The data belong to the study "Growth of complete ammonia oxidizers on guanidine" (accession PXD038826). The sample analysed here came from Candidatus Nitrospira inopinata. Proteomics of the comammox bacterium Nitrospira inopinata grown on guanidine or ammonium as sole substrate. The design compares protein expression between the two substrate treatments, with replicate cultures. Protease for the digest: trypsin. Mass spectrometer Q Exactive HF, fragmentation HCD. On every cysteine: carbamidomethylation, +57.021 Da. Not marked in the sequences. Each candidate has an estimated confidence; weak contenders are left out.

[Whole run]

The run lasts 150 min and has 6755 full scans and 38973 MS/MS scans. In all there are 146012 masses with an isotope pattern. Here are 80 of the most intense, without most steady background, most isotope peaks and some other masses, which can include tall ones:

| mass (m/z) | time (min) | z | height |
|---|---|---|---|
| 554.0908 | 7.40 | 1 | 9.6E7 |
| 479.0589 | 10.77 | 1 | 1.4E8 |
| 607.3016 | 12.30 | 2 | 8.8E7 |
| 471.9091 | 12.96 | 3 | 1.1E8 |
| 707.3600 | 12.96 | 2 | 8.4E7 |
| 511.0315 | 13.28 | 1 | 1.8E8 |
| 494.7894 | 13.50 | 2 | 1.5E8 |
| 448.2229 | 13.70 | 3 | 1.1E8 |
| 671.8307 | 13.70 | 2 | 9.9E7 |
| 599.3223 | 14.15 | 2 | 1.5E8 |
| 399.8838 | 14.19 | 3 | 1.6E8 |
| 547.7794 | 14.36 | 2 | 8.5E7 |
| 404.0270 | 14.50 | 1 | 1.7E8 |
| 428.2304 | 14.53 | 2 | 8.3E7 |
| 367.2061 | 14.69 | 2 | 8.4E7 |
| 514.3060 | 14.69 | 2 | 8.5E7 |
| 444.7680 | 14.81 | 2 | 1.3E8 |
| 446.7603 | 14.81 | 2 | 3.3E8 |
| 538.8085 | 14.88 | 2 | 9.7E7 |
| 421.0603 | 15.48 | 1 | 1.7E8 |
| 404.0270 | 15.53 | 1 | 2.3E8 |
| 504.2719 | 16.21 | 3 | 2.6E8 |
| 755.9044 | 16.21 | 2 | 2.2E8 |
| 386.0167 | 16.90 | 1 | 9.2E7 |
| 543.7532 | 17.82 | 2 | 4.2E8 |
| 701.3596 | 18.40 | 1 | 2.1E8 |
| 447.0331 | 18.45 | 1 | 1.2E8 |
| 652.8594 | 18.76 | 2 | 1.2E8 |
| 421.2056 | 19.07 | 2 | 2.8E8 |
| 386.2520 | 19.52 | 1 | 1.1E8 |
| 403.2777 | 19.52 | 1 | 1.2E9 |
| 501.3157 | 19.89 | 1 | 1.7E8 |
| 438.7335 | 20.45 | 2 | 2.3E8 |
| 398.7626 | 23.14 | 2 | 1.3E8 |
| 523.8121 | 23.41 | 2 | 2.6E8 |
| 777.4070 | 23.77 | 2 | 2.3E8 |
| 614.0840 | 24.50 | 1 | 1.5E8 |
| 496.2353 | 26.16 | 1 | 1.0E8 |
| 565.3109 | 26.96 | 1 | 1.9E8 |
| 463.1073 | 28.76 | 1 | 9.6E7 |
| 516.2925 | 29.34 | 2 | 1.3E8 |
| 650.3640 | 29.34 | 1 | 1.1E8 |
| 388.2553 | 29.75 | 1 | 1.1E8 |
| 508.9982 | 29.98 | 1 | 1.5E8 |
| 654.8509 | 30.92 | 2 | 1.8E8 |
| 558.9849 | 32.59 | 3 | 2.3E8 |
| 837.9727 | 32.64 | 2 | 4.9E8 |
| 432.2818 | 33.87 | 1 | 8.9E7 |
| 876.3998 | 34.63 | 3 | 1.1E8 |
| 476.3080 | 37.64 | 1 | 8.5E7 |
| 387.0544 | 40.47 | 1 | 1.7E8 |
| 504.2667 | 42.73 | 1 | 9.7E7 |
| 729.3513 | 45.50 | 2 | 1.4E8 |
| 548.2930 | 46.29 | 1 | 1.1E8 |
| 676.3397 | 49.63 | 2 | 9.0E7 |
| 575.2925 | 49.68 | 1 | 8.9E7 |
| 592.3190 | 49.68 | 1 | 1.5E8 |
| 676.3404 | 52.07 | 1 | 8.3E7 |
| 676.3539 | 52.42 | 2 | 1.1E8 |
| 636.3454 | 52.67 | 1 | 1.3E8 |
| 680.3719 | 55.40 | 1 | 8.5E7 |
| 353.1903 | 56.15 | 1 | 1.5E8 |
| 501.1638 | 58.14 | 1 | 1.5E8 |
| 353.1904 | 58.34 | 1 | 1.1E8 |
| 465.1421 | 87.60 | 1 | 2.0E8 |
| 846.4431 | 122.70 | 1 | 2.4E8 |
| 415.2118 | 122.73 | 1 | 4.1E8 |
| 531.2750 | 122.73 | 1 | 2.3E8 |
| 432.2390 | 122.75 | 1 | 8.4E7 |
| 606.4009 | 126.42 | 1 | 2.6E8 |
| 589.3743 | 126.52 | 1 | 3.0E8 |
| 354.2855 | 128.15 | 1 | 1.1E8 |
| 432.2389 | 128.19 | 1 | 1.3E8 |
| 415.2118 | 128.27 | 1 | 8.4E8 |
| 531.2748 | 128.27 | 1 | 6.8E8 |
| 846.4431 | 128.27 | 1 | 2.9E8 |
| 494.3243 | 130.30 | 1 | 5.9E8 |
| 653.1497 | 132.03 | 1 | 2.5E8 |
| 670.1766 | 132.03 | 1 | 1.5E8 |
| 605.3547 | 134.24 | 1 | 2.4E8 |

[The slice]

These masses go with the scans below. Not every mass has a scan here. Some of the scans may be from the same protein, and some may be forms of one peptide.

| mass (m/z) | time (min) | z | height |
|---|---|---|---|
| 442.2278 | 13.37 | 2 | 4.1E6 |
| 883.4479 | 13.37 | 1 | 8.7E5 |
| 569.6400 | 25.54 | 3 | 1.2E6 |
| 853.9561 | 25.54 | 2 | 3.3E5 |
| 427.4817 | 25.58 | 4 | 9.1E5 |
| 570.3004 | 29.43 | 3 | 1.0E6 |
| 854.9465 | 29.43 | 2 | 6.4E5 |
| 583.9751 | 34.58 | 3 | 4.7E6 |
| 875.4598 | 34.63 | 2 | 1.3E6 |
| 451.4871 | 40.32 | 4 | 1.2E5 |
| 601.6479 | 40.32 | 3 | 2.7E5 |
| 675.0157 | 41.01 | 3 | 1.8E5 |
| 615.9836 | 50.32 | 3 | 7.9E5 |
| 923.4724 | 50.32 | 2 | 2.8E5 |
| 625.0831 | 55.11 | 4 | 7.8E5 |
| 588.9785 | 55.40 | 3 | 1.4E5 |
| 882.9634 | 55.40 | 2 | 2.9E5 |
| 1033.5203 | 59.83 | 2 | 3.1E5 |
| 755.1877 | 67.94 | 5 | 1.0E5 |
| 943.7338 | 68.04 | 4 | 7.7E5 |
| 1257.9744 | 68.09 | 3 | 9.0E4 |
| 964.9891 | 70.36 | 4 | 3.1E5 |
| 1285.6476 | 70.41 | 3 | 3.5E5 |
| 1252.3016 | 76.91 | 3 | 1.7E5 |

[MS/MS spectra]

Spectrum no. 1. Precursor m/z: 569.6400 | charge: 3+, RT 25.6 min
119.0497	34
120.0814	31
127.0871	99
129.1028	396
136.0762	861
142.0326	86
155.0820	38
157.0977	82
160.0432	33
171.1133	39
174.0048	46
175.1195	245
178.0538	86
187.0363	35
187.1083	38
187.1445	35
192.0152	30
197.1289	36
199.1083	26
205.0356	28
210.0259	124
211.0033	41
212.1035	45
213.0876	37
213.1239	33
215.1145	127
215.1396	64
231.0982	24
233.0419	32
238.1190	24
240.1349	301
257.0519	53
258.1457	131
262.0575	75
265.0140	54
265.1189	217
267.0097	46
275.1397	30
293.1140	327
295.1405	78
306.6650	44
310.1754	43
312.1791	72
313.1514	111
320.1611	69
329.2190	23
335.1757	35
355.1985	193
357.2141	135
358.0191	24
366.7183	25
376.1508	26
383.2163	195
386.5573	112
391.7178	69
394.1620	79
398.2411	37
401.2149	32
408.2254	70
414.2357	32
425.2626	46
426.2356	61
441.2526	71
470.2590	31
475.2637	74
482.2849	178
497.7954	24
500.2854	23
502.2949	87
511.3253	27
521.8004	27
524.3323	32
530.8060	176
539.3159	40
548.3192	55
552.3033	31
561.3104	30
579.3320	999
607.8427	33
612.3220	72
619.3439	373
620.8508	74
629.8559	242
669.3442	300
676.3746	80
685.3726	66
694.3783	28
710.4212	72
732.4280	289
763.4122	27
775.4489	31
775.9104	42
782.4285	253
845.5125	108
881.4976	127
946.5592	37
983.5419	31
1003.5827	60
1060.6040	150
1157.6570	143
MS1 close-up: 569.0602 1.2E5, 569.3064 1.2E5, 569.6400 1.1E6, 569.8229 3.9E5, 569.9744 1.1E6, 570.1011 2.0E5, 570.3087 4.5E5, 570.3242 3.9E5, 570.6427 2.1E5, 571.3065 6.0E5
Best hit: GVYETPGGTILHVAHR, probability 99%
From: Argininosuccinate synthase (argG, A0A0S4KP38, Candidatus Nitrospira)
Assigned peaks:
y11++ 579.3320
immonium Y 136.0762
a2 129.1028
y5 619.3439
internal YE 293.1140
y6 732.4280
y1 175.1195
y12++ 629.8559
internal YE-CO 265.1189
y3 383.2163
y4 482.2849
y10++ 530.8060
y10 1060.6040
y11 1157.6570
internal TPGG 313.1514
y7 845.5125
internal PG-CO 127.0871
y9++ 502.2949
b2 157.0977
internal YET 394.1620
y12-H2O++ 620.8508
y2 312.1791
b3 320.1611
y13-H2O++ 685.3726
internal TI 215.1396
internal PGGTI 426.2356
y9 1003.5827
internal PGG 212.1035
y5++ 310.1754
y14++ 775.9104
internal VA 171.1133
internal PG 155.0820
y8 946.5592
internal ET-H2O 213.0876
internal TI-H2O 197.1289
internal TI-CO 187.1445
y13++ 694.3783
y10-H2O++ 521.8004
internal YET-H2O 376.1508
internal TP 199.1083
y6++ 366.7183
internal ET 231.0982

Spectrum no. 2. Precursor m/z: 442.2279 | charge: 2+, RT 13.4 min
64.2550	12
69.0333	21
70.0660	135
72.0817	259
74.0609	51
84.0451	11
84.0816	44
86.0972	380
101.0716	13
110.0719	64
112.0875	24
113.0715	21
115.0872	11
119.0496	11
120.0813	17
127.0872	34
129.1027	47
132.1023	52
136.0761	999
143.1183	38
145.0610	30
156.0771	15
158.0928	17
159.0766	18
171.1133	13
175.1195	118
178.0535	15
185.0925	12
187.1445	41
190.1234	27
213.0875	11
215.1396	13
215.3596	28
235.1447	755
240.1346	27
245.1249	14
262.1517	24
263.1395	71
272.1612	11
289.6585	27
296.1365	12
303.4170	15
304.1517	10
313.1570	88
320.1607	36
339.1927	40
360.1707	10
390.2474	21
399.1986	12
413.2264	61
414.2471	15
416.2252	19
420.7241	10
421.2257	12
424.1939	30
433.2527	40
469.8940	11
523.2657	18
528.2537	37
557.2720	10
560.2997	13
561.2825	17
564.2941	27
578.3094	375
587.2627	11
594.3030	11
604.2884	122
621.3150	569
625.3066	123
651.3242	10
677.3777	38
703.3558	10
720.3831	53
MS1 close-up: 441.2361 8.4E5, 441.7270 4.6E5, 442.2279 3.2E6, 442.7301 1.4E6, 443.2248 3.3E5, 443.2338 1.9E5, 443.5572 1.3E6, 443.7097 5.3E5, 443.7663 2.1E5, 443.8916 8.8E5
Best hit: YVGMK(+43.01)SR, probability 90%
From: Argininosuccinate synthase (argG, A0A0S4KP38, Candidatus Nitrospira)
Assigned peaks:
immonium Y 136.0761
a2 235.1447
y5 621.3150
immonium V 72.0817
b5-H2O 604.2884
y1 175.1195
b2 263.1395
y6 720.3831
y3 433.2527
b3 320.1607
y4 564.2941
y2 262.1517
immonium R-NH3 112.0875
y3-NH3 416.2252
y1-NH3 158.0928
y6-NH3 703.3558
internal GMK(+43.01) 360.1707

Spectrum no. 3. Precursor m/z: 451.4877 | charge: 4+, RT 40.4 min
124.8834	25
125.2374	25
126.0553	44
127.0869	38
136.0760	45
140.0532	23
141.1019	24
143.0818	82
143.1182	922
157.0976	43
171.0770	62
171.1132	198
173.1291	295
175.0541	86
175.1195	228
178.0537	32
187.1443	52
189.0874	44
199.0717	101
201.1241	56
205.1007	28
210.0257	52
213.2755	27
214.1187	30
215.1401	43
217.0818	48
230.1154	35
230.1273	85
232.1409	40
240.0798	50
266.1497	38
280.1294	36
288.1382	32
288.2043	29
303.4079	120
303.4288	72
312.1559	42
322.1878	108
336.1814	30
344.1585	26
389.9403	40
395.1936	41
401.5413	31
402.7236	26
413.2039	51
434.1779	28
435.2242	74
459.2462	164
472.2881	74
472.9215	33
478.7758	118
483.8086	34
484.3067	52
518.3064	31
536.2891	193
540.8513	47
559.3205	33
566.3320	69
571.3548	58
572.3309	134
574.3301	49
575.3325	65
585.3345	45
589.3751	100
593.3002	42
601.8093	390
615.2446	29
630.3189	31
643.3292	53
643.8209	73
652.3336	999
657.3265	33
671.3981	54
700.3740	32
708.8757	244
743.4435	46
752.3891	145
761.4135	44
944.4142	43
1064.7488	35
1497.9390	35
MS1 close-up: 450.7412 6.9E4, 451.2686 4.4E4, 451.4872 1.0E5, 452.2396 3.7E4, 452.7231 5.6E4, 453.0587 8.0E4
Best hit: GLESLTMDREVLHFR, probability 99%
From: Argininosuccinate synthase (argG, A0A0S4KP38, Candidatus Nitrospira)
Assigned peaks:
y10++ 652.3336
a2 143.1182
y9++ 601.8093
internal SL-CO 173.1291
y11++ 708.8757
y1 175.1195
b2 171.1132
y8++ 536.2891
y3 459.2462
y12++ 752.3891
y4 572.3309
y7++ 478.7758
y2 322.1878
internal ES-H2O 199.0717
y3++ 230.1273
y10+++ 435.2242
y10-NH3++ 643.8209
internal SL 201.1241
y5 671.3981
y10-H2O++ 643.3292
internal LT-CO 187.1443
internal ES 217.0818
internal ES-CO 189.0874
internal LT 215.1401
y9-NH3++ 593.3002
y11+++ 472.9215
y9+++ 401.5413

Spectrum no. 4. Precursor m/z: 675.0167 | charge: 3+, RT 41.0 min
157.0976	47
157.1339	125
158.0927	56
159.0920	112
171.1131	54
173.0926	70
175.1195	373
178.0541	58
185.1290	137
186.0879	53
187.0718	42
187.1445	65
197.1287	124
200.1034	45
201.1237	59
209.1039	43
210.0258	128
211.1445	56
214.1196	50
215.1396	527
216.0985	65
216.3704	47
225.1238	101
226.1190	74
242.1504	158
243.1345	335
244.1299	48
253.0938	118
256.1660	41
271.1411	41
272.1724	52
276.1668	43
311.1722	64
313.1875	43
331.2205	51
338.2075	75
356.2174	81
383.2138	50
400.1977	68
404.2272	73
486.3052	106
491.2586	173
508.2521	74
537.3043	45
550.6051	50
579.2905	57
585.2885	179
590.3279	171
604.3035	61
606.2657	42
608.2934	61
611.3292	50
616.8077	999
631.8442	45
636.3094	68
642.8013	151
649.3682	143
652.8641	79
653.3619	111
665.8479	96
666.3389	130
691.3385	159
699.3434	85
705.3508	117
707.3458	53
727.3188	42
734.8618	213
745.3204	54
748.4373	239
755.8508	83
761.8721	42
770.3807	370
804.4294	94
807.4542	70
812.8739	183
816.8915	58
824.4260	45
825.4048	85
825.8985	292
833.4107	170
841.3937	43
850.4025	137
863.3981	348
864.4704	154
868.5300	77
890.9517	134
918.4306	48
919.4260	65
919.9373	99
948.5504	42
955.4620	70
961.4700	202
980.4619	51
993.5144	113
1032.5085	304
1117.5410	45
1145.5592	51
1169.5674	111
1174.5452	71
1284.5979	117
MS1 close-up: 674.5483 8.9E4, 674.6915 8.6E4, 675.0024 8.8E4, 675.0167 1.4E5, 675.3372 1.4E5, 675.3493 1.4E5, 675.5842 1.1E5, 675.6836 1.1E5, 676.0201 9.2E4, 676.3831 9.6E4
Best hit: ELLQAAIDHAQQDVSGTAR, probability 99%
From: Argininosuccinate synthase (argG, A0A0S4KP38, Candidatus Nitrospira)
Assigned peaks:
a2 215.1396
y1 175.1195
y15++ 770.3807
b2 243.1345
y10 1032.5085
y16-NH3++ 825.8985
y14++ 734.8618
y9 961.4700
y11++ 585.2885
y5 491.2586
y6 590.3279
y8 833.4107
internal LQ 242.1504
y12++ 642.8013
internal AI 185.1290
y17++ 890.9517
internal AI-CO 157.1339
internal DH 253.0938
y7 705.3508
y12 1284.5979
y11 1169.5674
b2-H2O 225.1238
y16-H2O++ 825.4048
y13++ 699.3434
b3 356.2174
b3-H2O 338.2075
internal VSG-H2O 226.1190
y4 404.2272
internal TA 173.0926
y1-NH3 158.0927
internal VSG 244.1299
b5-H2O 537.3043
internal QA 200.1034
internal HA 209.1039
internal LQA 313.1875
y15-NH3++ 761.8721
internal QAA 271.1411
internal AAI 256.1660

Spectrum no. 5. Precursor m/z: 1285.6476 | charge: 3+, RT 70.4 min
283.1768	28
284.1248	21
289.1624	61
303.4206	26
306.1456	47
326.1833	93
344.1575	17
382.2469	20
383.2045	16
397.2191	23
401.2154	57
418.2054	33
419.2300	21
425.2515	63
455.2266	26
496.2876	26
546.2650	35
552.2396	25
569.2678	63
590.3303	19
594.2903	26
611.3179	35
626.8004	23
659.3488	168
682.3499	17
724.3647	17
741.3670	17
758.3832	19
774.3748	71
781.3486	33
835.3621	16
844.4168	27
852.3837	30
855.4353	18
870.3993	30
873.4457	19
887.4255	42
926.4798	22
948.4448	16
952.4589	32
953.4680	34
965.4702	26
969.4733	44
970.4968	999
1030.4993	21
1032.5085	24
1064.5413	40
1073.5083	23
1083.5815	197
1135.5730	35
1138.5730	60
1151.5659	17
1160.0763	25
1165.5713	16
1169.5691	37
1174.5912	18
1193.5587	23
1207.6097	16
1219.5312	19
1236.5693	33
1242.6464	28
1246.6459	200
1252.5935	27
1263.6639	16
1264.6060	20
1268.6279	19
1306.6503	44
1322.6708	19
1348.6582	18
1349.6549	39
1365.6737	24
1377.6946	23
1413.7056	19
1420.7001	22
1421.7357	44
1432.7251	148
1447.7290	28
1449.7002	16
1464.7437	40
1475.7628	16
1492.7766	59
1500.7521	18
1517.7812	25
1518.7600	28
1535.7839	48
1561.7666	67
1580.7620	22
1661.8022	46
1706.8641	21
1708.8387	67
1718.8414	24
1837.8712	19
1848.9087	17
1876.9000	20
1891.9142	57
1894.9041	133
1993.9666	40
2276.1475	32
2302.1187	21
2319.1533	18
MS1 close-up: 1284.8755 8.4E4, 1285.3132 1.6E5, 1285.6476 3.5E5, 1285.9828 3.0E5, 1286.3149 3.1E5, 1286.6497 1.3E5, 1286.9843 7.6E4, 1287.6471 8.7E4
Best hit: YAALIYNGYWFSPERELLQAAIDHAQQDVSGTAR via the M+1 peak, probability 30%; else YAALIYN(+0.98)GYWFSPERELLQAAIDHAQQDVSGTAR, probability 30%
A deamidated peptide is hard to tell from a heavier isotope of the unmodified one.
From: Argininosuccinate synthase (argG, A0A0S4KP38, Candidatus Nitrospira), if the peptide is right
Assigned peaks for the leading candidate:
b4-H2O 401.2154
b3 306.1456
y29++ 1661.8022
y11 1169.5691
y10 1032.5085
b4 419.2300
y6 590.3303
y11-H2O 1151.5659
b12 1449.7002

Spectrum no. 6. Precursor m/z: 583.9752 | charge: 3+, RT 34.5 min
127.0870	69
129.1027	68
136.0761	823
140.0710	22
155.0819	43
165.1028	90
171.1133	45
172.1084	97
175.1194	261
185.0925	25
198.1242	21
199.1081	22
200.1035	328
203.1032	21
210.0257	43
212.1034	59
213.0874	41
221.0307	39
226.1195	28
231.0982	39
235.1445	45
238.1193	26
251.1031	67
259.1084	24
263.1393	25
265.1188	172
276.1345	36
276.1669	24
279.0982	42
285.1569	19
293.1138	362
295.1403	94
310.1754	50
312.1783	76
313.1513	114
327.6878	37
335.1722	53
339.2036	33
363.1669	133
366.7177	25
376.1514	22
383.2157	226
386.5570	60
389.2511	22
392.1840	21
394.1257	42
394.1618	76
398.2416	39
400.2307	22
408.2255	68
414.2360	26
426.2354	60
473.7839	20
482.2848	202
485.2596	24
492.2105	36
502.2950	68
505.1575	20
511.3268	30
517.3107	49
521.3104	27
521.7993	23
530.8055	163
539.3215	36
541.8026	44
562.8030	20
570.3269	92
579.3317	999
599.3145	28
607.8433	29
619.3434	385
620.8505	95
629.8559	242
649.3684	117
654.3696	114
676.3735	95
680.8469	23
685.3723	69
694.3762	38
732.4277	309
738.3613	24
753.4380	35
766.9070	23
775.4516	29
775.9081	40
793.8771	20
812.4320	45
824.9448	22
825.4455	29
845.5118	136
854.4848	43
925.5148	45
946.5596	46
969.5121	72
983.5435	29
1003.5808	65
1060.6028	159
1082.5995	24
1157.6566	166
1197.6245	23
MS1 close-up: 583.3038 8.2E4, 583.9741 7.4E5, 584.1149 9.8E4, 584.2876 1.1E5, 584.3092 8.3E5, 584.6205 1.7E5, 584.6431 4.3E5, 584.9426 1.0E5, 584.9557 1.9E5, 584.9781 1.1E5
Compared with scan 1, the neutral mass is about 43.01 Da heavier. Recurring here: scan 1's y9++, y10, y10++, y11, y11++, y12++, y13++ and y14++. Moved by the same mass: scan 1's b2 to 200.1035, b3 to 363.1669.
Best hit: (+43.01)-GVYETPGGTILHVAHR, probability 85%
From: Argininosuccinate synthase (argG, A0A0S4KP38, Candidatus Nitrospira)
Assigned peaks:
y11++ 579.3317
immonium Y 136.0761
y5 619.3434
internal YE 293.1138
b2 200.1035
y6 732.4277
y1 175.1194
y12++ 629.8559
y3 383.2157
y4 482.2848
internal YE-CO 265.1188
y11 1157.6566
y10++ 530.8055
y10 1060.6028
y7 845.5118
b3 363.1669
internal TPGG 313.1513
a2 172.1084
y12-H2O++ 620.8505
y11-H2O++ 570.3269
internal YET 394.1618
y2 312.1783
y13-H2O++ 685.3723
internal PG-CO 127.0870
y9++ 502.2950
y9 1003.5808
internal PGGTI 426.2354
internal PGG 212.1034
a3 335.1722
y5++ 310.1754
y8 946.5596
internal VY-CO 235.1445
internal VA 171.1133
internal PG 155.0819
internal ET-H2O 213.0874
y14++ 775.9081
internal ET 231.0982
y13++ 694.3762
internal PGGTIL 539.3215
b4 492.2105
y15++ 825.4455
y6++ 366.7177
internal VY 263.1393
y10-H2O++ 521.7993
y14-H2O++ 766.9070
internal TP 199.1081
internal YET-H2O 376.1514
internal VYE 392.1840
internal ET-CO 203.1032
y8++ 473.7839

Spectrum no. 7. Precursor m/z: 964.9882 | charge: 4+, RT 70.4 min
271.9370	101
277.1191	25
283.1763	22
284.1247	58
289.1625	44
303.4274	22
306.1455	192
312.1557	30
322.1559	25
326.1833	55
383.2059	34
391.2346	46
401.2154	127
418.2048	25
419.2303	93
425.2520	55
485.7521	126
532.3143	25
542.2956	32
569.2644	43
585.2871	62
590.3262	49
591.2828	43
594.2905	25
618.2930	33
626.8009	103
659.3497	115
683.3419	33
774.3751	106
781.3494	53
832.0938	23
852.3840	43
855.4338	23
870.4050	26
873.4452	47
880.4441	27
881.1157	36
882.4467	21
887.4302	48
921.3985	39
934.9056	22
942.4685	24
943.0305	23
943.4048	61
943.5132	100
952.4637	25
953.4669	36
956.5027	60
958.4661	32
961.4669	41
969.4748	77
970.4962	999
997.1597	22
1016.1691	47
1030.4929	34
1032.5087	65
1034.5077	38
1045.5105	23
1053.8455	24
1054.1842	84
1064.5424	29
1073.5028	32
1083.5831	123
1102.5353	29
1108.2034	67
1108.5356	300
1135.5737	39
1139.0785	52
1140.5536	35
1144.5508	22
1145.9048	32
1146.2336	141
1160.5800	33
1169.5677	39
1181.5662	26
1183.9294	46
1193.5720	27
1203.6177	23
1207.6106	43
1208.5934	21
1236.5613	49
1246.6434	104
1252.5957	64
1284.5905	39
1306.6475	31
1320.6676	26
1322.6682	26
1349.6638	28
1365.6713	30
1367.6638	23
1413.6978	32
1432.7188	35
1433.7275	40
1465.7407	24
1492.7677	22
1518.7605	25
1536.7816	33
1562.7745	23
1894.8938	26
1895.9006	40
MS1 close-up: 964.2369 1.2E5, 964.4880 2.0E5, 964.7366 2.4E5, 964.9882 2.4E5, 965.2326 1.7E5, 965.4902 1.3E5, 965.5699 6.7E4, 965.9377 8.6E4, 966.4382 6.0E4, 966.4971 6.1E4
Best hit: YAALIYNGYWFSPERELLQAAIDHAQQDVSGTAR via the M+3 peak, probability 65%; else YAALIYN(+0.98)GYWFSPERELLQAAIDHAQQDVSGTAR via the M+2 peak, probability 25%
A deamidated peptide is hard to tell from a heavier isotope of the unmodified one.
From: Argininosuccinate synthase (argG, A0A0S4KP38, Candidatus Nitrospira)
Assigned peaks for the leading candidate:
y29+++ isotope 1108.5356
b3 306.1455
y30+++ isotope 1146.2336
b4-H2O 401.2154
b4 419.2303
y28+++ isotope 1054.1842
y29+++ 1108.2034
y10 1032.5087
y11++ 585.2871
y6 590.3262
a4 391.2346
y9 961.4669
y11 1169.5677
y12 1284.5905
y30+++ 1145.9048
y24+++ 880.4441
b5 532.3143
y28+++ 1053.8455
y25+++ 942.4685
y17-NH3++ 882.4467

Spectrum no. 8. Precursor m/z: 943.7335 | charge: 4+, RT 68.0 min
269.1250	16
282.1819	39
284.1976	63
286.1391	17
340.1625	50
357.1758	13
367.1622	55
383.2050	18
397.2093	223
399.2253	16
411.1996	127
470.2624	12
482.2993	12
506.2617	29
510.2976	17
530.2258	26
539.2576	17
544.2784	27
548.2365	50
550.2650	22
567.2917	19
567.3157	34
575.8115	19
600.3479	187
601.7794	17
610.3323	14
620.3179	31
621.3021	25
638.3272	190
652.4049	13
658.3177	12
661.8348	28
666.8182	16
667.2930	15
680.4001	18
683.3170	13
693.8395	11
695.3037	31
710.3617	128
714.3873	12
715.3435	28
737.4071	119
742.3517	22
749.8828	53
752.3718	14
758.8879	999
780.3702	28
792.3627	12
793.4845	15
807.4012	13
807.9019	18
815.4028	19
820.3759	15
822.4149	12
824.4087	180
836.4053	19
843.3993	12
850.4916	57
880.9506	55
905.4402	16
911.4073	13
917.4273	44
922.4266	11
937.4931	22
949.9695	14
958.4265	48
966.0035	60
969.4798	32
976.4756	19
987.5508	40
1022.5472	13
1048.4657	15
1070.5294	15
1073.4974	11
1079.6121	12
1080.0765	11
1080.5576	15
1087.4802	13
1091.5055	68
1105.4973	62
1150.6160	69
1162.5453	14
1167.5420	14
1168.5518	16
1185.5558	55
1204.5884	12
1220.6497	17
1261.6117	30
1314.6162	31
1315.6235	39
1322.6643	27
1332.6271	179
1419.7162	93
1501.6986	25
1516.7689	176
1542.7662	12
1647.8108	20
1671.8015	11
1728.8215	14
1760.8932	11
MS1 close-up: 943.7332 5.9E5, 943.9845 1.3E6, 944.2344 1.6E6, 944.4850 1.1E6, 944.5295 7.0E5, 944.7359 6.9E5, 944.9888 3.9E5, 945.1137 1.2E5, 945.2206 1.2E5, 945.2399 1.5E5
Best hit: QVPGGGAAPSFTDFPLADLGILMPPGDYHLHPSGLAR, probability 99%
From: PEP-CTERM protein-sorting domain-containing protein (NITINOP_0398, A0A0S4KQC9, Candidatus Nitrospira)
Assigned peaks:
y14++ 758.8879
internal PLAD 397.2093
b8 638.3272
y6 600.3479
y15++ 824.4087
b14 1332.6271
y14 1516.7689
y13++ 710.3617
internal PGGGAA 411.1996
y7 737.4071
y13 1419.7162
y10 1150.6160
internal LGI 284.1976
y18++ 966.0035
y8 850.4916
y16++ 880.9506
b13 1185.5558
internal PPGD 367.1622
y14-H2O++ 749.8828
internal PSFTD 548.2365
internal PGGGA 340.1625
y9 987.5508
b14-H2O isotope 1315.6235
internal PLA 282.1819
internal PLADLG 567.3157
b11 969.4798
b14-H2O 1314.6162
internal PSFTDF 695.3037
b8-H2O 620.3179
y14+++ 506.2617
y12++ 661.8348
y12 1322.6643
internal PPGDY 530.2258
b8-NH3 621.3021
b7-NH3 550.2650
y17++ 937.4931
y15 1647.8108
y10++ 575.8115
b7 567.2917
y15-H2O++ 815.4028
internal DLG 286.1391
y23++ 1220.6497
internal PLADL 510.2976
b13-H2O isotope 1168.5518
internal PGGG 269.1250
internal DLGI 399.2253
b12 1070.5294
b13-H2O 1167.5420
a8 610.3323
b18 1728.8215
y19++ 1022.5472
internal ADLG 357.1758
internal PGDYHL 683.3170
b16 1542.7662
b10 822.4149
y16 1760.8932

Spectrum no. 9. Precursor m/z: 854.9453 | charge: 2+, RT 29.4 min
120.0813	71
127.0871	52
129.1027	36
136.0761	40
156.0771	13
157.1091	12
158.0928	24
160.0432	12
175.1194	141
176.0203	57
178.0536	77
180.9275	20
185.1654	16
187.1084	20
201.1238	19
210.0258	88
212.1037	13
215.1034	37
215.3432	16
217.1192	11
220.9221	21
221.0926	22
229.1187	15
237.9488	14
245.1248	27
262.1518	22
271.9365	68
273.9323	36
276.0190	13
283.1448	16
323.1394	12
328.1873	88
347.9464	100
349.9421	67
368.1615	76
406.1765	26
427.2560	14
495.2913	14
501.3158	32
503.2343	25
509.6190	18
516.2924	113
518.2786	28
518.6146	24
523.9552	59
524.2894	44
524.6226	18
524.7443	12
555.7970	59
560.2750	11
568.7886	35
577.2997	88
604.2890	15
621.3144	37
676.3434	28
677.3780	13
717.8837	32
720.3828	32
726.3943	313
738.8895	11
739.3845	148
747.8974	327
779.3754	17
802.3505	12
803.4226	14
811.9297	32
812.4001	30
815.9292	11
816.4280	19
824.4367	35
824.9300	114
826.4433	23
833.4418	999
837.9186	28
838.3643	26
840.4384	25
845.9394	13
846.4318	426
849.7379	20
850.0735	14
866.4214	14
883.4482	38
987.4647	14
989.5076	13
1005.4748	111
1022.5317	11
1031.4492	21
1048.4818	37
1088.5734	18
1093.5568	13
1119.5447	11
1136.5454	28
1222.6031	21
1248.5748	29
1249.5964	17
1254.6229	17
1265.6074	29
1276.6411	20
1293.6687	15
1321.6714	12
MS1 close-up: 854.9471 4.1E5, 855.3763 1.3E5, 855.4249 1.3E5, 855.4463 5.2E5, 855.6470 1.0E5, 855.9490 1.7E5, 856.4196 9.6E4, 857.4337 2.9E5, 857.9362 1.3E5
Against scan 2, this peptide measures about 825.43 Da heavier. Shared peaks include scan 2's y1, y2, y5 and y6. Shifted by that mass: scan 2's b2 to 1088.5734 (b9 here).
Best hit: VDLVENRYVGMK(+43.01)SR, probability 90%
From: Argininosuccinate synthase (argG, A0A0S4KP38, Candidatus Nitrospira)
Assigned peaks:
precursor-NH3++ 846.4318
y12++ 747.8974
y12-NH3++ 739.3845
y1 175.1194
y9++ 577.2997
b3 328.1873
immonium Y 136.0761
y7 883.4482
y5 621.3144
b2 215.1034
y9-NH3++ 568.7886
y6 720.3828
y10-NH3 1265.6074
y2-NH3 245.1248
y1-NH3 158.0928
b7 826.4433
y2 262.1518
a2 187.1084
b11 1276.6411
b9 1088.5734
y5-NH3 604.2890
y7-NH3 866.4214
b4 427.2560
precursor-H2O++ 845.9394
b8 989.5076
y1-H2O 157.1091
y8-NH3 1022.5317
y12-H2O++ 738.8895

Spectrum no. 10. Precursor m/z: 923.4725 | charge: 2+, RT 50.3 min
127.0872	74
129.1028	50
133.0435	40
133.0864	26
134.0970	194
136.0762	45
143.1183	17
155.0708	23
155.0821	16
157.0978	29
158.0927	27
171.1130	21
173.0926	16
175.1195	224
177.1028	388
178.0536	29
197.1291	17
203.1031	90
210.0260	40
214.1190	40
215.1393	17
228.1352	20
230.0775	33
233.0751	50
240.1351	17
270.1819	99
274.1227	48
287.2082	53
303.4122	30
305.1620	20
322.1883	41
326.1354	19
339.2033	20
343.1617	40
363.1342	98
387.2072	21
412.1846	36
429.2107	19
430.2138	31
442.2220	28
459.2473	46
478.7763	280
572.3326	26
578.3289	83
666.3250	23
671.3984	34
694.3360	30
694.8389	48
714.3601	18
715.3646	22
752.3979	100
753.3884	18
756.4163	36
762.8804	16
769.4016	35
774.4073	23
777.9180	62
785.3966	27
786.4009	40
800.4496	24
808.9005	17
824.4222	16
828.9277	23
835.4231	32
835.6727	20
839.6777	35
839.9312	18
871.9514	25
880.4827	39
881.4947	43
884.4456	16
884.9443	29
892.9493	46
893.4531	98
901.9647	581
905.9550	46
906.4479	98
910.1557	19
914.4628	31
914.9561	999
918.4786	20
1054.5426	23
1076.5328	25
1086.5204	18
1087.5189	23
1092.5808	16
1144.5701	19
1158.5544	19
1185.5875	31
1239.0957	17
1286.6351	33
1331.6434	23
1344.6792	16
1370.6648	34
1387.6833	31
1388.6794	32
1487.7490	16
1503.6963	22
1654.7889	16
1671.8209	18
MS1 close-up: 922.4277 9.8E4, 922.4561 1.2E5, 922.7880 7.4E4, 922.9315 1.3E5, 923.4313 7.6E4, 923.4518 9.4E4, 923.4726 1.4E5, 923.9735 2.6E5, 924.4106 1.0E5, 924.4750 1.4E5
Against scan 3, this peptide measures about 43.01 Da heavier. Recurring here: scan 3's y1, y2, y3, y4, y5, y7++ and y12++. Shifted by that mass: scan 3's b2 to 214.1190.
Best hit: (+43.01)-GLESLTMDREVLHFR, probability 90%
From: Argininosuccinate synthase (argG, A0A0S4KP38, Candidatus Nitrospira)
Assigned peaks:
precursor-NH3++ 914.9561
y7++ 478.7763
y1 175.1195
y12++ 752.3979
y3 459.2473
y2 322.1883
b2 214.1190
b3 343.1617
b4-H2O 412.1846
y5 671.3984
b12-NH3 1370.6648
y10-NH3 1286.6351
b12 isotope 1388.6794
b12 1387.6833
precursor-H2O++ 914.4628
y9-NH3 1185.5875
y3-NH3 442.2220
y1-NH3 158.0927
y4 572.3326
y6 800.4496
y8-NH3 1054.5426
y2-NH3 305.1620
b14 1671.8209
b13++ 762.8804
b14-NH3 1654.7889

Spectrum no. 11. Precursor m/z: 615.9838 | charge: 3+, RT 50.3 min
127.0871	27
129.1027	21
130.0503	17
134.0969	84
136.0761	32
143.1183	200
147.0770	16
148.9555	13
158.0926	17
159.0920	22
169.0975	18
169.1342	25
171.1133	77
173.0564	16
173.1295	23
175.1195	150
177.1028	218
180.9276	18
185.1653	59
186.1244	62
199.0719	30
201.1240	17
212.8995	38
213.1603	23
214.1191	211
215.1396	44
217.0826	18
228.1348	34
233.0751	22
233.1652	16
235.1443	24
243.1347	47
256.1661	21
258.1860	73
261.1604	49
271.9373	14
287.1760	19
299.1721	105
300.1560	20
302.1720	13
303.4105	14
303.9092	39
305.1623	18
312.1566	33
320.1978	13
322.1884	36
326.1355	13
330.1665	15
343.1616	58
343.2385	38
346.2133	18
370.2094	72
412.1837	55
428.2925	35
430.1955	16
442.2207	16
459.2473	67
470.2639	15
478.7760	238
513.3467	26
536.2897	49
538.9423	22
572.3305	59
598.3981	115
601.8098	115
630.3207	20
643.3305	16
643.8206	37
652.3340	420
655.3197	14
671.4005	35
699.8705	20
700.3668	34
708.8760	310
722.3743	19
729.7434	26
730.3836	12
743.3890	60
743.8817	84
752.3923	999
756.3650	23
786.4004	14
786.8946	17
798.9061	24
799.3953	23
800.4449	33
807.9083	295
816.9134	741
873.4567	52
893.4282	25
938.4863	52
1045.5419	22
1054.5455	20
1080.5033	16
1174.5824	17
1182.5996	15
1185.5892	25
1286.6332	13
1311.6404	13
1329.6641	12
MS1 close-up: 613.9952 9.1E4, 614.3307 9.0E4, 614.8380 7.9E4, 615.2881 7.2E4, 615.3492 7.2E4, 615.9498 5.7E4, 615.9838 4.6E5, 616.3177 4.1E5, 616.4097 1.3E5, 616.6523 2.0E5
Same neutral mass as scan 10, in a different charge state and at about the same time. Recurring here: that scan's y1, y2, y3, y4, y5, y6, y7++ and y12++.
Best hit: (+43.01)-GLESLTMDREVLHFR, probability 85%
From: Argininosuccinate synthase (argG, A0A0S4KP38, Candidatus Nitrospira)
Assigned peaks:
y12++ 752.3923
y13++ 816.9134
y10++ 652.3340
y11++ 708.8760
y13-H2O++ 807.9083
y7++ 478.7760
b2 214.1191
y1 175.1195
y9++ 601.8098
y12-NH3++ 743.8817
y3 459.2473
a2 186.1244
y12-H2O++ 743.3890
internal VL-CO 185.1653
y4 572.3305
b3 343.1616
b4-H2O 412.1837
y14++ 873.4567
y8++ 536.2897
internal LE 243.1347
internal LT 215.1396
y10-NH3++ 643.8206
y2 322.1884
y5 671.4005
y11-NH3++ 700.3668
internal LES-H2O 312.1566
y6 800.4449
internal ES-H2O 199.0719
y9-NH3 1185.5892
internal SL-CO 173.1295
internal VL 213.1603
y8-NH3 1054.5455
y11-H2O++ 699.8705
internal ES 217.0826
y2-NH3 305.1623
internal SL 201.1240
y1-NH3 158.0926
b4 430.1955
y3-NH3 442.2207
y10-H2O++ 643.3305
internal LES 330.1665
y7-NH3++ 470.2639
internal SLT 302.1720
y10-NH3 1286.6332

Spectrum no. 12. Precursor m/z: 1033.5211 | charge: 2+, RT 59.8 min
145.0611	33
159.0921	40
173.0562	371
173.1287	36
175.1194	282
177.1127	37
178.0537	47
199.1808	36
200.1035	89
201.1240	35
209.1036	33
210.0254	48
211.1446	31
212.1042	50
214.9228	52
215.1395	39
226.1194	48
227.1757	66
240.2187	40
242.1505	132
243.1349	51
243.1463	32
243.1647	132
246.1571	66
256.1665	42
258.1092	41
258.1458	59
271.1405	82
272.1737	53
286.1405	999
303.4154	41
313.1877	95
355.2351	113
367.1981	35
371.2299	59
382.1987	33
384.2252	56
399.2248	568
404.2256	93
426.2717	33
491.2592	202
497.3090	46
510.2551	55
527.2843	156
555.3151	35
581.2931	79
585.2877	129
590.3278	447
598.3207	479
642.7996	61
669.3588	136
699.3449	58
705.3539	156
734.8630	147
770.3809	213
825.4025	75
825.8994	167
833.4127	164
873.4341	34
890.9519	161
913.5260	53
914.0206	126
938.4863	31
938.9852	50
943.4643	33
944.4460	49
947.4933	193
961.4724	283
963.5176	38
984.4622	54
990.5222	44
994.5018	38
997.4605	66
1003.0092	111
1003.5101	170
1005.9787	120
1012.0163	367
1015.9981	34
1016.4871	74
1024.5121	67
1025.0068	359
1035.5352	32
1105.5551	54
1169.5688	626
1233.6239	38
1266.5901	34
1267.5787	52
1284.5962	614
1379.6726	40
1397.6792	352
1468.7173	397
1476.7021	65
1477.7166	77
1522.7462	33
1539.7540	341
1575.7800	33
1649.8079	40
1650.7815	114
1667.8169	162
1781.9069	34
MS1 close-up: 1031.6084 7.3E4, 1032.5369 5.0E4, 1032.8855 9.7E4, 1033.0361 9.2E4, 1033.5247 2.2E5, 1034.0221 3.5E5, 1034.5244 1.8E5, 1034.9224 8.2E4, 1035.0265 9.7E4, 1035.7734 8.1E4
Compared with scan 4, this peptide measures about 43.00 Da heavier. The peaks in common include that scan's y11, y11++, y12, y12++, y13++, y14++, y15++ and y17++. Shifted by that mass: that scan's b2 to 286.1405, b3 to 399.2248.
Best hit: (+43.01)-ELLQAAIDHAQQDVSGTAR, probability 90%
From: Argininosuccinate synthase (argG, A0A0S4KP38, Candidatus Nitrospira)
Assigned peaks:
b2 286.1405
y11 1169.5688
y12 1284.5962
b3 399.2248
b5 598.3207
y6 590.3278
y14 1468.7173
b1 173.0562
precursor-NH3++ 1025.0068
y13 1397.6792
y15 1539.7540
y9 961.4724
y1 175.1194
y15++ 770.3809
y5 491.2592
y18++ 947.4933
y16-NH3++ 825.8994
y8 833.4127
y16 1667.8169
y17++ 890.9519
y7 705.3539
b4 527.2843
y14++ 734.8630
b6 669.3588
internal LQ 242.1505
y11++ 585.2877
y16-NH3 1650.7815
internal LLQ 355.2351
internal LQA 313.1877
y4 404.2256
internal QA 200.1035
internal QAA 271.1405
b5-NH3 581.2931
b13 isotope 1477.7166
y16-H2O++ 825.4025
precursor-H2O++ 1024.5121
internal LL 227.1757
y2 246.1571
b13 1476.7021
y12++ 642.7996
a2 258.1458
a3 371.2299
y13++ 699.3449
internal LQAA 384.2252
b4-NH3 510.2551
y12-NH3 1267.5787
y18-NH3++ 938.9852
y9-NH3 944.4460
internal AAI 256.1665
y13-H2O 1379.6726
y16-H2O 1649.8079
b11 1233.6239
internal LL-CO 199.1808
y12-H2O 1266.5901
a1 145.0611
y9-H2O 943.4643
b14 1575.7800
internal HA 209.1036
internal LLQA 426.2717
y18-H2O++ 938.4863

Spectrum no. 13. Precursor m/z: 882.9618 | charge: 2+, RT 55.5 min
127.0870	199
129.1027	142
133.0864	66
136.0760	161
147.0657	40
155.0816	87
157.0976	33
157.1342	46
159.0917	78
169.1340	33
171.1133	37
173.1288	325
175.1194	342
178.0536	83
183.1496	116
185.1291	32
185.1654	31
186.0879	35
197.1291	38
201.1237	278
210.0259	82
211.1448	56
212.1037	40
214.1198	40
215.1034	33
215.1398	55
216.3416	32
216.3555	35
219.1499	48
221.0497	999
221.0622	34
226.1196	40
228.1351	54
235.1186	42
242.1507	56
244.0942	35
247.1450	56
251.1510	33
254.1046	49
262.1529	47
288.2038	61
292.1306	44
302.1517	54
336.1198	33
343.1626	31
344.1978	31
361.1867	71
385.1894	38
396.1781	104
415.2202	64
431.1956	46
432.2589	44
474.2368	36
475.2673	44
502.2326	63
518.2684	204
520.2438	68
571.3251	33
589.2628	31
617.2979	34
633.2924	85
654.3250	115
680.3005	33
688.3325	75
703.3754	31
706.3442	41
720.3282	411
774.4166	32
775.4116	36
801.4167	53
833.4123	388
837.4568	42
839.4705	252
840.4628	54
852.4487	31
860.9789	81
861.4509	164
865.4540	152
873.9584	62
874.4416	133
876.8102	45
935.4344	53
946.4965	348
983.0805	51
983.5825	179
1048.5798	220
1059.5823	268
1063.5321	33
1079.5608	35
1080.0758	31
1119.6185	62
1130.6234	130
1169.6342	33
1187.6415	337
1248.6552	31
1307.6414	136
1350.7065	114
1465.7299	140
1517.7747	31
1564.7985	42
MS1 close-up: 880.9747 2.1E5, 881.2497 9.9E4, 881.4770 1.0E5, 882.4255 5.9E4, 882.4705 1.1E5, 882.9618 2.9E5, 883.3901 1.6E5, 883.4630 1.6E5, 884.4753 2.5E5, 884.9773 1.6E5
Best hit: SIVDYGALLISDQQSR, probability 99%
From: Putative Glycosyl transferase, family 2 (NITINOP_2743, A0A0S4KTC9, Candidatus Nitrospira)
Assigned peaks:
y6 720.3282
y7 833.4123
y8 946.4965
y1 175.1194
y11 1187.6415
a2 173.1288
b2 201.1237
y9 1059.5823
y4 518.2684
immonium Y 136.0760
y13 1465.7299
precursor-NH3++ 874.4416
y10 1130.6234
y12 1350.7065
y5 633.2924
b7-H2O 688.3325
b4 415.2202
precursor-H2O++ 873.9584
internal GAL 242.1507
b8-H2O 801.4167
y2 262.1529
internal AL-CO 157.1342
internal YGA 292.1306
y14 1564.7985
b7 706.3442
internal DQ 244.0942
b6-H2O 617.2979
internal DYG 336.1198
internal VD 215.1034
y11-H2O 1169.6342
internal AL 185.1291

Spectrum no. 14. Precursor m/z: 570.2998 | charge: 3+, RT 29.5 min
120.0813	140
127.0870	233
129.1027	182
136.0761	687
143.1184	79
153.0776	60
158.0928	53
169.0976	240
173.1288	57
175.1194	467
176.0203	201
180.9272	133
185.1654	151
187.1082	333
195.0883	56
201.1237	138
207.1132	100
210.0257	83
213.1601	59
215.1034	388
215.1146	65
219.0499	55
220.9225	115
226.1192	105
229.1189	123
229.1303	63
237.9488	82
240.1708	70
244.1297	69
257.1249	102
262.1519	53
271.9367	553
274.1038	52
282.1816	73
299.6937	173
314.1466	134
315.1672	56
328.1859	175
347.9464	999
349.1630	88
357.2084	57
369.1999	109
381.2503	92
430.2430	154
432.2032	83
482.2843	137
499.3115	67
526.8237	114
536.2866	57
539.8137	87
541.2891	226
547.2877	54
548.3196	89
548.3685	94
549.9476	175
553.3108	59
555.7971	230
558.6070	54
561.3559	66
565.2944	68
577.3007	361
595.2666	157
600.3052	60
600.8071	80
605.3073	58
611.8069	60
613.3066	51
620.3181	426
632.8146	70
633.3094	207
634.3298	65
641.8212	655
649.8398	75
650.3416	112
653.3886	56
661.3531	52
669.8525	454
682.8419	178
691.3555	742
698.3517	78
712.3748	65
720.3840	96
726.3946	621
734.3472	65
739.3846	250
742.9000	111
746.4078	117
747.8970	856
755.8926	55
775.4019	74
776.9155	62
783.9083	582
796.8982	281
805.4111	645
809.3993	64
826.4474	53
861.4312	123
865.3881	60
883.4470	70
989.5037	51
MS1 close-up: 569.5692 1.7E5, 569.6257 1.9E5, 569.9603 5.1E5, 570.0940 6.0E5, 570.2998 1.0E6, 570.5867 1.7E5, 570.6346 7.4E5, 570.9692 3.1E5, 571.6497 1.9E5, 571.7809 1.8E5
Same neutral mass as scan 9, in a different charge state and at about the same time. Recurring here: scan 9's b7, b8, y1, y2, y6, y7, y9++ and y12++.
Best hit: VDLVENRYVGMK(+43.01)SR, probability 80%
From: Argininosuccinate synthase (argG, A0A0S4KP38, Candidatus Nitrospira), if the peptide is right
Assigned peaks:
y12++ 747.8970
y11++ 691.3555
immonium Y 136.0761
y10++ 641.8212
y13++ 805.4111
y1 175.1194
b2 215.1034
y9++ 577.3007
a2 187.1082
y13-NH3++ 796.8982
y12-NH3++ 739.3846
y10-NH3++ 633.3094
y11-NH3++ 682.8419
b3 328.1859
y6 720.3840
y7 883.4470
y10-H2O++ 632.8146
b7 826.4474
y1-NH3 158.0928
y2 262.1519
b8 989.5037

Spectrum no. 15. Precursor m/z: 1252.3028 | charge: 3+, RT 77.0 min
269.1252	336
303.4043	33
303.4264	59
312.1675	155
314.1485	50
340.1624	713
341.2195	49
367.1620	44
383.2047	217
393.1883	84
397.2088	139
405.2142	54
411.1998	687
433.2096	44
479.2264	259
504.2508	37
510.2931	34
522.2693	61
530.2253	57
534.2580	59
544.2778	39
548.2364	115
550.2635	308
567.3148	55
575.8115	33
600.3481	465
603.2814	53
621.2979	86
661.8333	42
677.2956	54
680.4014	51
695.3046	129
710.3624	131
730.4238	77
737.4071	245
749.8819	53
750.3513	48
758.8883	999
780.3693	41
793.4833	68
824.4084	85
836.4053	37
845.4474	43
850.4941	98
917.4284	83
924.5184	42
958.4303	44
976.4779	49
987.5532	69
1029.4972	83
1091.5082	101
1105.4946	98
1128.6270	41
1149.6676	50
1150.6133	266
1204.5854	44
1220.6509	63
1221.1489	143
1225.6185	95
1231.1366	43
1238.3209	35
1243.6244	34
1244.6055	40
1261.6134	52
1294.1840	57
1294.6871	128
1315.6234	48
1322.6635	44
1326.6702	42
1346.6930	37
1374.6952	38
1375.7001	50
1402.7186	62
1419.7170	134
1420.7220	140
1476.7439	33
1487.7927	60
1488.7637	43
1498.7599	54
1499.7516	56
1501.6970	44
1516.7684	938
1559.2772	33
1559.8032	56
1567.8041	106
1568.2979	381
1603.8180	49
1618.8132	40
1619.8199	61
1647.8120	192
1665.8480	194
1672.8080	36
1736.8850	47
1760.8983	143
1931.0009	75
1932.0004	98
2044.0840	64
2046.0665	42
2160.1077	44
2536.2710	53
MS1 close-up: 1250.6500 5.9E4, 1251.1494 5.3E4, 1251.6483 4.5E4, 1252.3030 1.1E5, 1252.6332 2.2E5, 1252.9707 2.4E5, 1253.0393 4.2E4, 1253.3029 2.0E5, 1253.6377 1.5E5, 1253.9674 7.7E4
Against scan 8, the neutral mass is about 17.02 Da lighter. Shared peaks include scan 8's y13, y13++, y14, y14++, y15, y15++, y16 and y23++. Moved by the same mass: that scan's b7 to 550.2635, b8 to 621.2979.
Best hit: (-17.03)-QVPGGGAAPSFTDFPLADLGILMPPGDYHLHPSGLAR, probability 90%
From: PEP-CTERM protein-sorting domain-containing protein (NITINOP_0398, A0A0S4KQC9, Candidatus Nitrospira)
Assigned peaks:
y14++ 758.8883
y14 1516.7684
internal PGGGA 340.1624
internal PGGGAA 411.1998
y6 600.3481
y29++ isotope 1568.2979
internal PGGG 269.1252
b7 550.2635
y10 1150.6133
b6 479.2264
y7 737.4071
y15 1647.8120
y23++ isotope 1221.1489
y16 1760.8983
y13 isotope 1420.7220
internal PLAD 397.2088
y13 1419.7170
y13++ 710.3624
internal PSFTDF 695.3046
y24++ isotope 1294.6871
internal PSFTD 548.2364
y29++ 1567.8041
y8 850.4941
y18 isotope 1932.0004
b8 621.2979
y15++ 824.4084
y18 1931.0009
y9 987.5532
y19 2044.0840
y23++ 1220.6509
a7 522.2693
y24++ 1294.1840
internal PPGDY 530.2253
y14-NH3 1499.7516
internal PLADLG 567.3148
y14-H2O 1498.7599
y14-H2O++ 749.8819
y12 1322.6635
internal PPGD 367.1620
internal PSFT 433.2096
y12++ 661.8333
internal PLADL 510.2931
y10++ 575.8115
y29-NH3++ 1559.2772

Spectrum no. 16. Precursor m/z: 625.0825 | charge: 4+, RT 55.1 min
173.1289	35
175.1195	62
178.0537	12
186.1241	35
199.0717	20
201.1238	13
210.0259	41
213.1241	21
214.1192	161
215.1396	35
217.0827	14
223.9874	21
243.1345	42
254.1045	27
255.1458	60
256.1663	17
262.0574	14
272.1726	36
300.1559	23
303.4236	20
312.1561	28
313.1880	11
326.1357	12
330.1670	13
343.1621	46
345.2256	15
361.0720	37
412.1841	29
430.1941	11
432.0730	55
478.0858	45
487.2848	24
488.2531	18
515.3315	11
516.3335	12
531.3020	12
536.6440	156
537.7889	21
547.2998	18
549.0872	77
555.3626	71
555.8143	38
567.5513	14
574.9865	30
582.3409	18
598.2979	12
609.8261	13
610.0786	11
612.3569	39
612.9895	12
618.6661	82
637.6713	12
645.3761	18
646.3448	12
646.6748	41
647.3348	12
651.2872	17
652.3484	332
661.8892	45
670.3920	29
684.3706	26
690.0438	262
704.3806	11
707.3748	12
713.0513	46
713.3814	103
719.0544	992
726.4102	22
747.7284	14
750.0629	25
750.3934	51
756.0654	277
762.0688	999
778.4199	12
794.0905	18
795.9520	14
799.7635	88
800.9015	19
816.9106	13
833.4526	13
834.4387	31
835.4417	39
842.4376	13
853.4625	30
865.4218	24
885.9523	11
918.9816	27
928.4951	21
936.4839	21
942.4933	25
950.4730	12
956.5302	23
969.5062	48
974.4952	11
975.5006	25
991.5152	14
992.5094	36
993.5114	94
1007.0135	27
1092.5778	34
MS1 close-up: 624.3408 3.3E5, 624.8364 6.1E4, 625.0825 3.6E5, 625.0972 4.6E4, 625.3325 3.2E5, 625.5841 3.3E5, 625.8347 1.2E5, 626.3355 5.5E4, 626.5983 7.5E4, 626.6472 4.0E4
Compared with scan 10, this peptide measures about 651.37 Da heavier. Recurring here: scan 10's b2, b3 and y1.
Best hit: (+43.01)-GLESLTMDREVLHFRDGLIPR, probability 80%
From: Argininosuccinate synthase (argG, A0A0S4KP38, Candidatus Nitrospira), if the peptide is right
Assigned peaks:
y19+++ 762.0688
y18+++ 719.0544
y16+++ 652.3484
y17+++ 690.0438
b2 214.1192
y13+++ 536.6440
y20+++ 799.7635
y15+++ 618.6661
y5 555.3626
y1 175.1195
y2-NH3 255.1458
y16-NH3++ 969.5062
b3 343.1621
y11++ 661.8892
internal LE 243.1345
y10++ 612.3569
y9++ 555.8143
y2 272.1726
internal LT 215.1396
internal SL-CO 173.1289
a2 186.1241
y14+++ 574.9865
y14-NH3++ 853.4625
y6 670.3920
b4-H2O 412.1841
internal LES-H2O 312.1561
y15-NH3++ 918.9816
y8++ 487.2848
y8-NH3 956.5302
y12++ 726.4102
internal ES-H2O 199.0717
y9-NH3++ 547.2998
y13-NH3++ 795.9520
internal ES 217.0827
internal LES 330.1670
internal SL 201.1238
b4 430.1941

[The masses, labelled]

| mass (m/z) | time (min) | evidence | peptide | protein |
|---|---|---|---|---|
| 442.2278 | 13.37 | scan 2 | YVGMK(+43.01)SR | argG |
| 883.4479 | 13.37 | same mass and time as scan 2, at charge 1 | YVGMK(+43.01)SR | argG |
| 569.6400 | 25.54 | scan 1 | GVYETPGGTILHVAHR | argG |
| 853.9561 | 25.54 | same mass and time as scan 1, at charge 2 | GVYETPGGTILHVAHR | argG |
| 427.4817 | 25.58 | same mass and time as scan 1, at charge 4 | GVYETPGGTILHVAHR | argG |
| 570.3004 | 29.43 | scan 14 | VDLVENRYVGMK(+43.01)SR (uncertain) | argG, if the peptide is right |
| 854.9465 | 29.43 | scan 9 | VDLVENRYVGMK(+43.01)SR | argG |
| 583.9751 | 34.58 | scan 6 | (+43.01)-GVYETPGGTILHVAHR | argG |
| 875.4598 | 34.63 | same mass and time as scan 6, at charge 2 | (+43.01)-GVYETPGGTILHVAHR | argG |
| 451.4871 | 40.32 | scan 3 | GLESLTMDREVLHFR | argG |
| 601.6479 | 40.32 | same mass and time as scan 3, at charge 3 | GLESLTMDREVLHFR | argG |
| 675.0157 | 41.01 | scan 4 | ELLQAAIDHAQQDVSGTAR | argG |
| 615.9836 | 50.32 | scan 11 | (+43.01)-GLESLTMDREVLHFR | argG |
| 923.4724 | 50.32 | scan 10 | (+43.01)-GLESLTMDREVLHFR | argG |
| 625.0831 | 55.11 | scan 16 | (+43.01)-GLESLTMDREVLHFRDGLIPR (uncertain) | argG, if the peptide is right |
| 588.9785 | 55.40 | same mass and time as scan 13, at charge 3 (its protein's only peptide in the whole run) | SIVDYGALLISDQQSR | Putative Glycosyl transferase, family 2 (A0A0S4KTC9) (rests on one peptide) |
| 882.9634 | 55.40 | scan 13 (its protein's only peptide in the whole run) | SIVDYGALLISDQQSR | Putative Glycosyl transferase, family 2 (A0A0S4KTC9) (rests on one peptide) |
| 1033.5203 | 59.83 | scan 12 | (+43.01)-ELLQAAIDHAQQDVSGTAR | argG |
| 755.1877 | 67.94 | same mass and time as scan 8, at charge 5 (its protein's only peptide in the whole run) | QVPGGGAAPSFTDFPLADLGILMPPGDYHLHPSGLAR | PEP-CTERM protein-sorting domain-containing protein (A0A0S4KQC9) (rests on one peptide) |
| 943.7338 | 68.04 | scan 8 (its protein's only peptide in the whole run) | QVPGGGAAPSFTDFPLADLGILMPPGDYHLHPSGLAR | PEP-CTERM protein-sorting domain-containing protein (A0A0S4KQC9) (rests on one peptide) |
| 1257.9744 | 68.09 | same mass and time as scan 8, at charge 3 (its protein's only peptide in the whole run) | QVPGGGAAPSFTDFPLADLGILMPPGDYHLHPSGLAR | PEP-CTERM protein-sorting domain-containing protein (A0A0S4KQC9) (rests on one peptide) |
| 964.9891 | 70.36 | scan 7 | YAALIYNGYWFSPERELLQAAIDHAQQDVSGTAR via the M+3 peak (uncertain) | argG |
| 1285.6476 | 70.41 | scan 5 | YAALIYNGYWFSPERELLQAAIDHAQQDVSGTAR via the M+1 peak (only a guess) | argG, if the peptide is right |
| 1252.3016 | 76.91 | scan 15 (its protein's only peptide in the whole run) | (-17.03)-QVPGGGAAPSFTDFPLADLGILMPPGDYHLHPSGLAR | PEP-CTERM protein-sorting domain-containing protein (A0A0S4KQC9) (rests on one peptide) |

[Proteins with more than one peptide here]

- Scans 1, 2, 3, 4, 6, 7, 9, 10, 11 and 12: 6 peptides of Argininosuccinate synthase (argG, A0A0S4KP38, Candidatus Nitrospira). These scans cover residues 260-304 and 311-344 of its 404 residues. Scans 5, 14 and 16 may belong here too.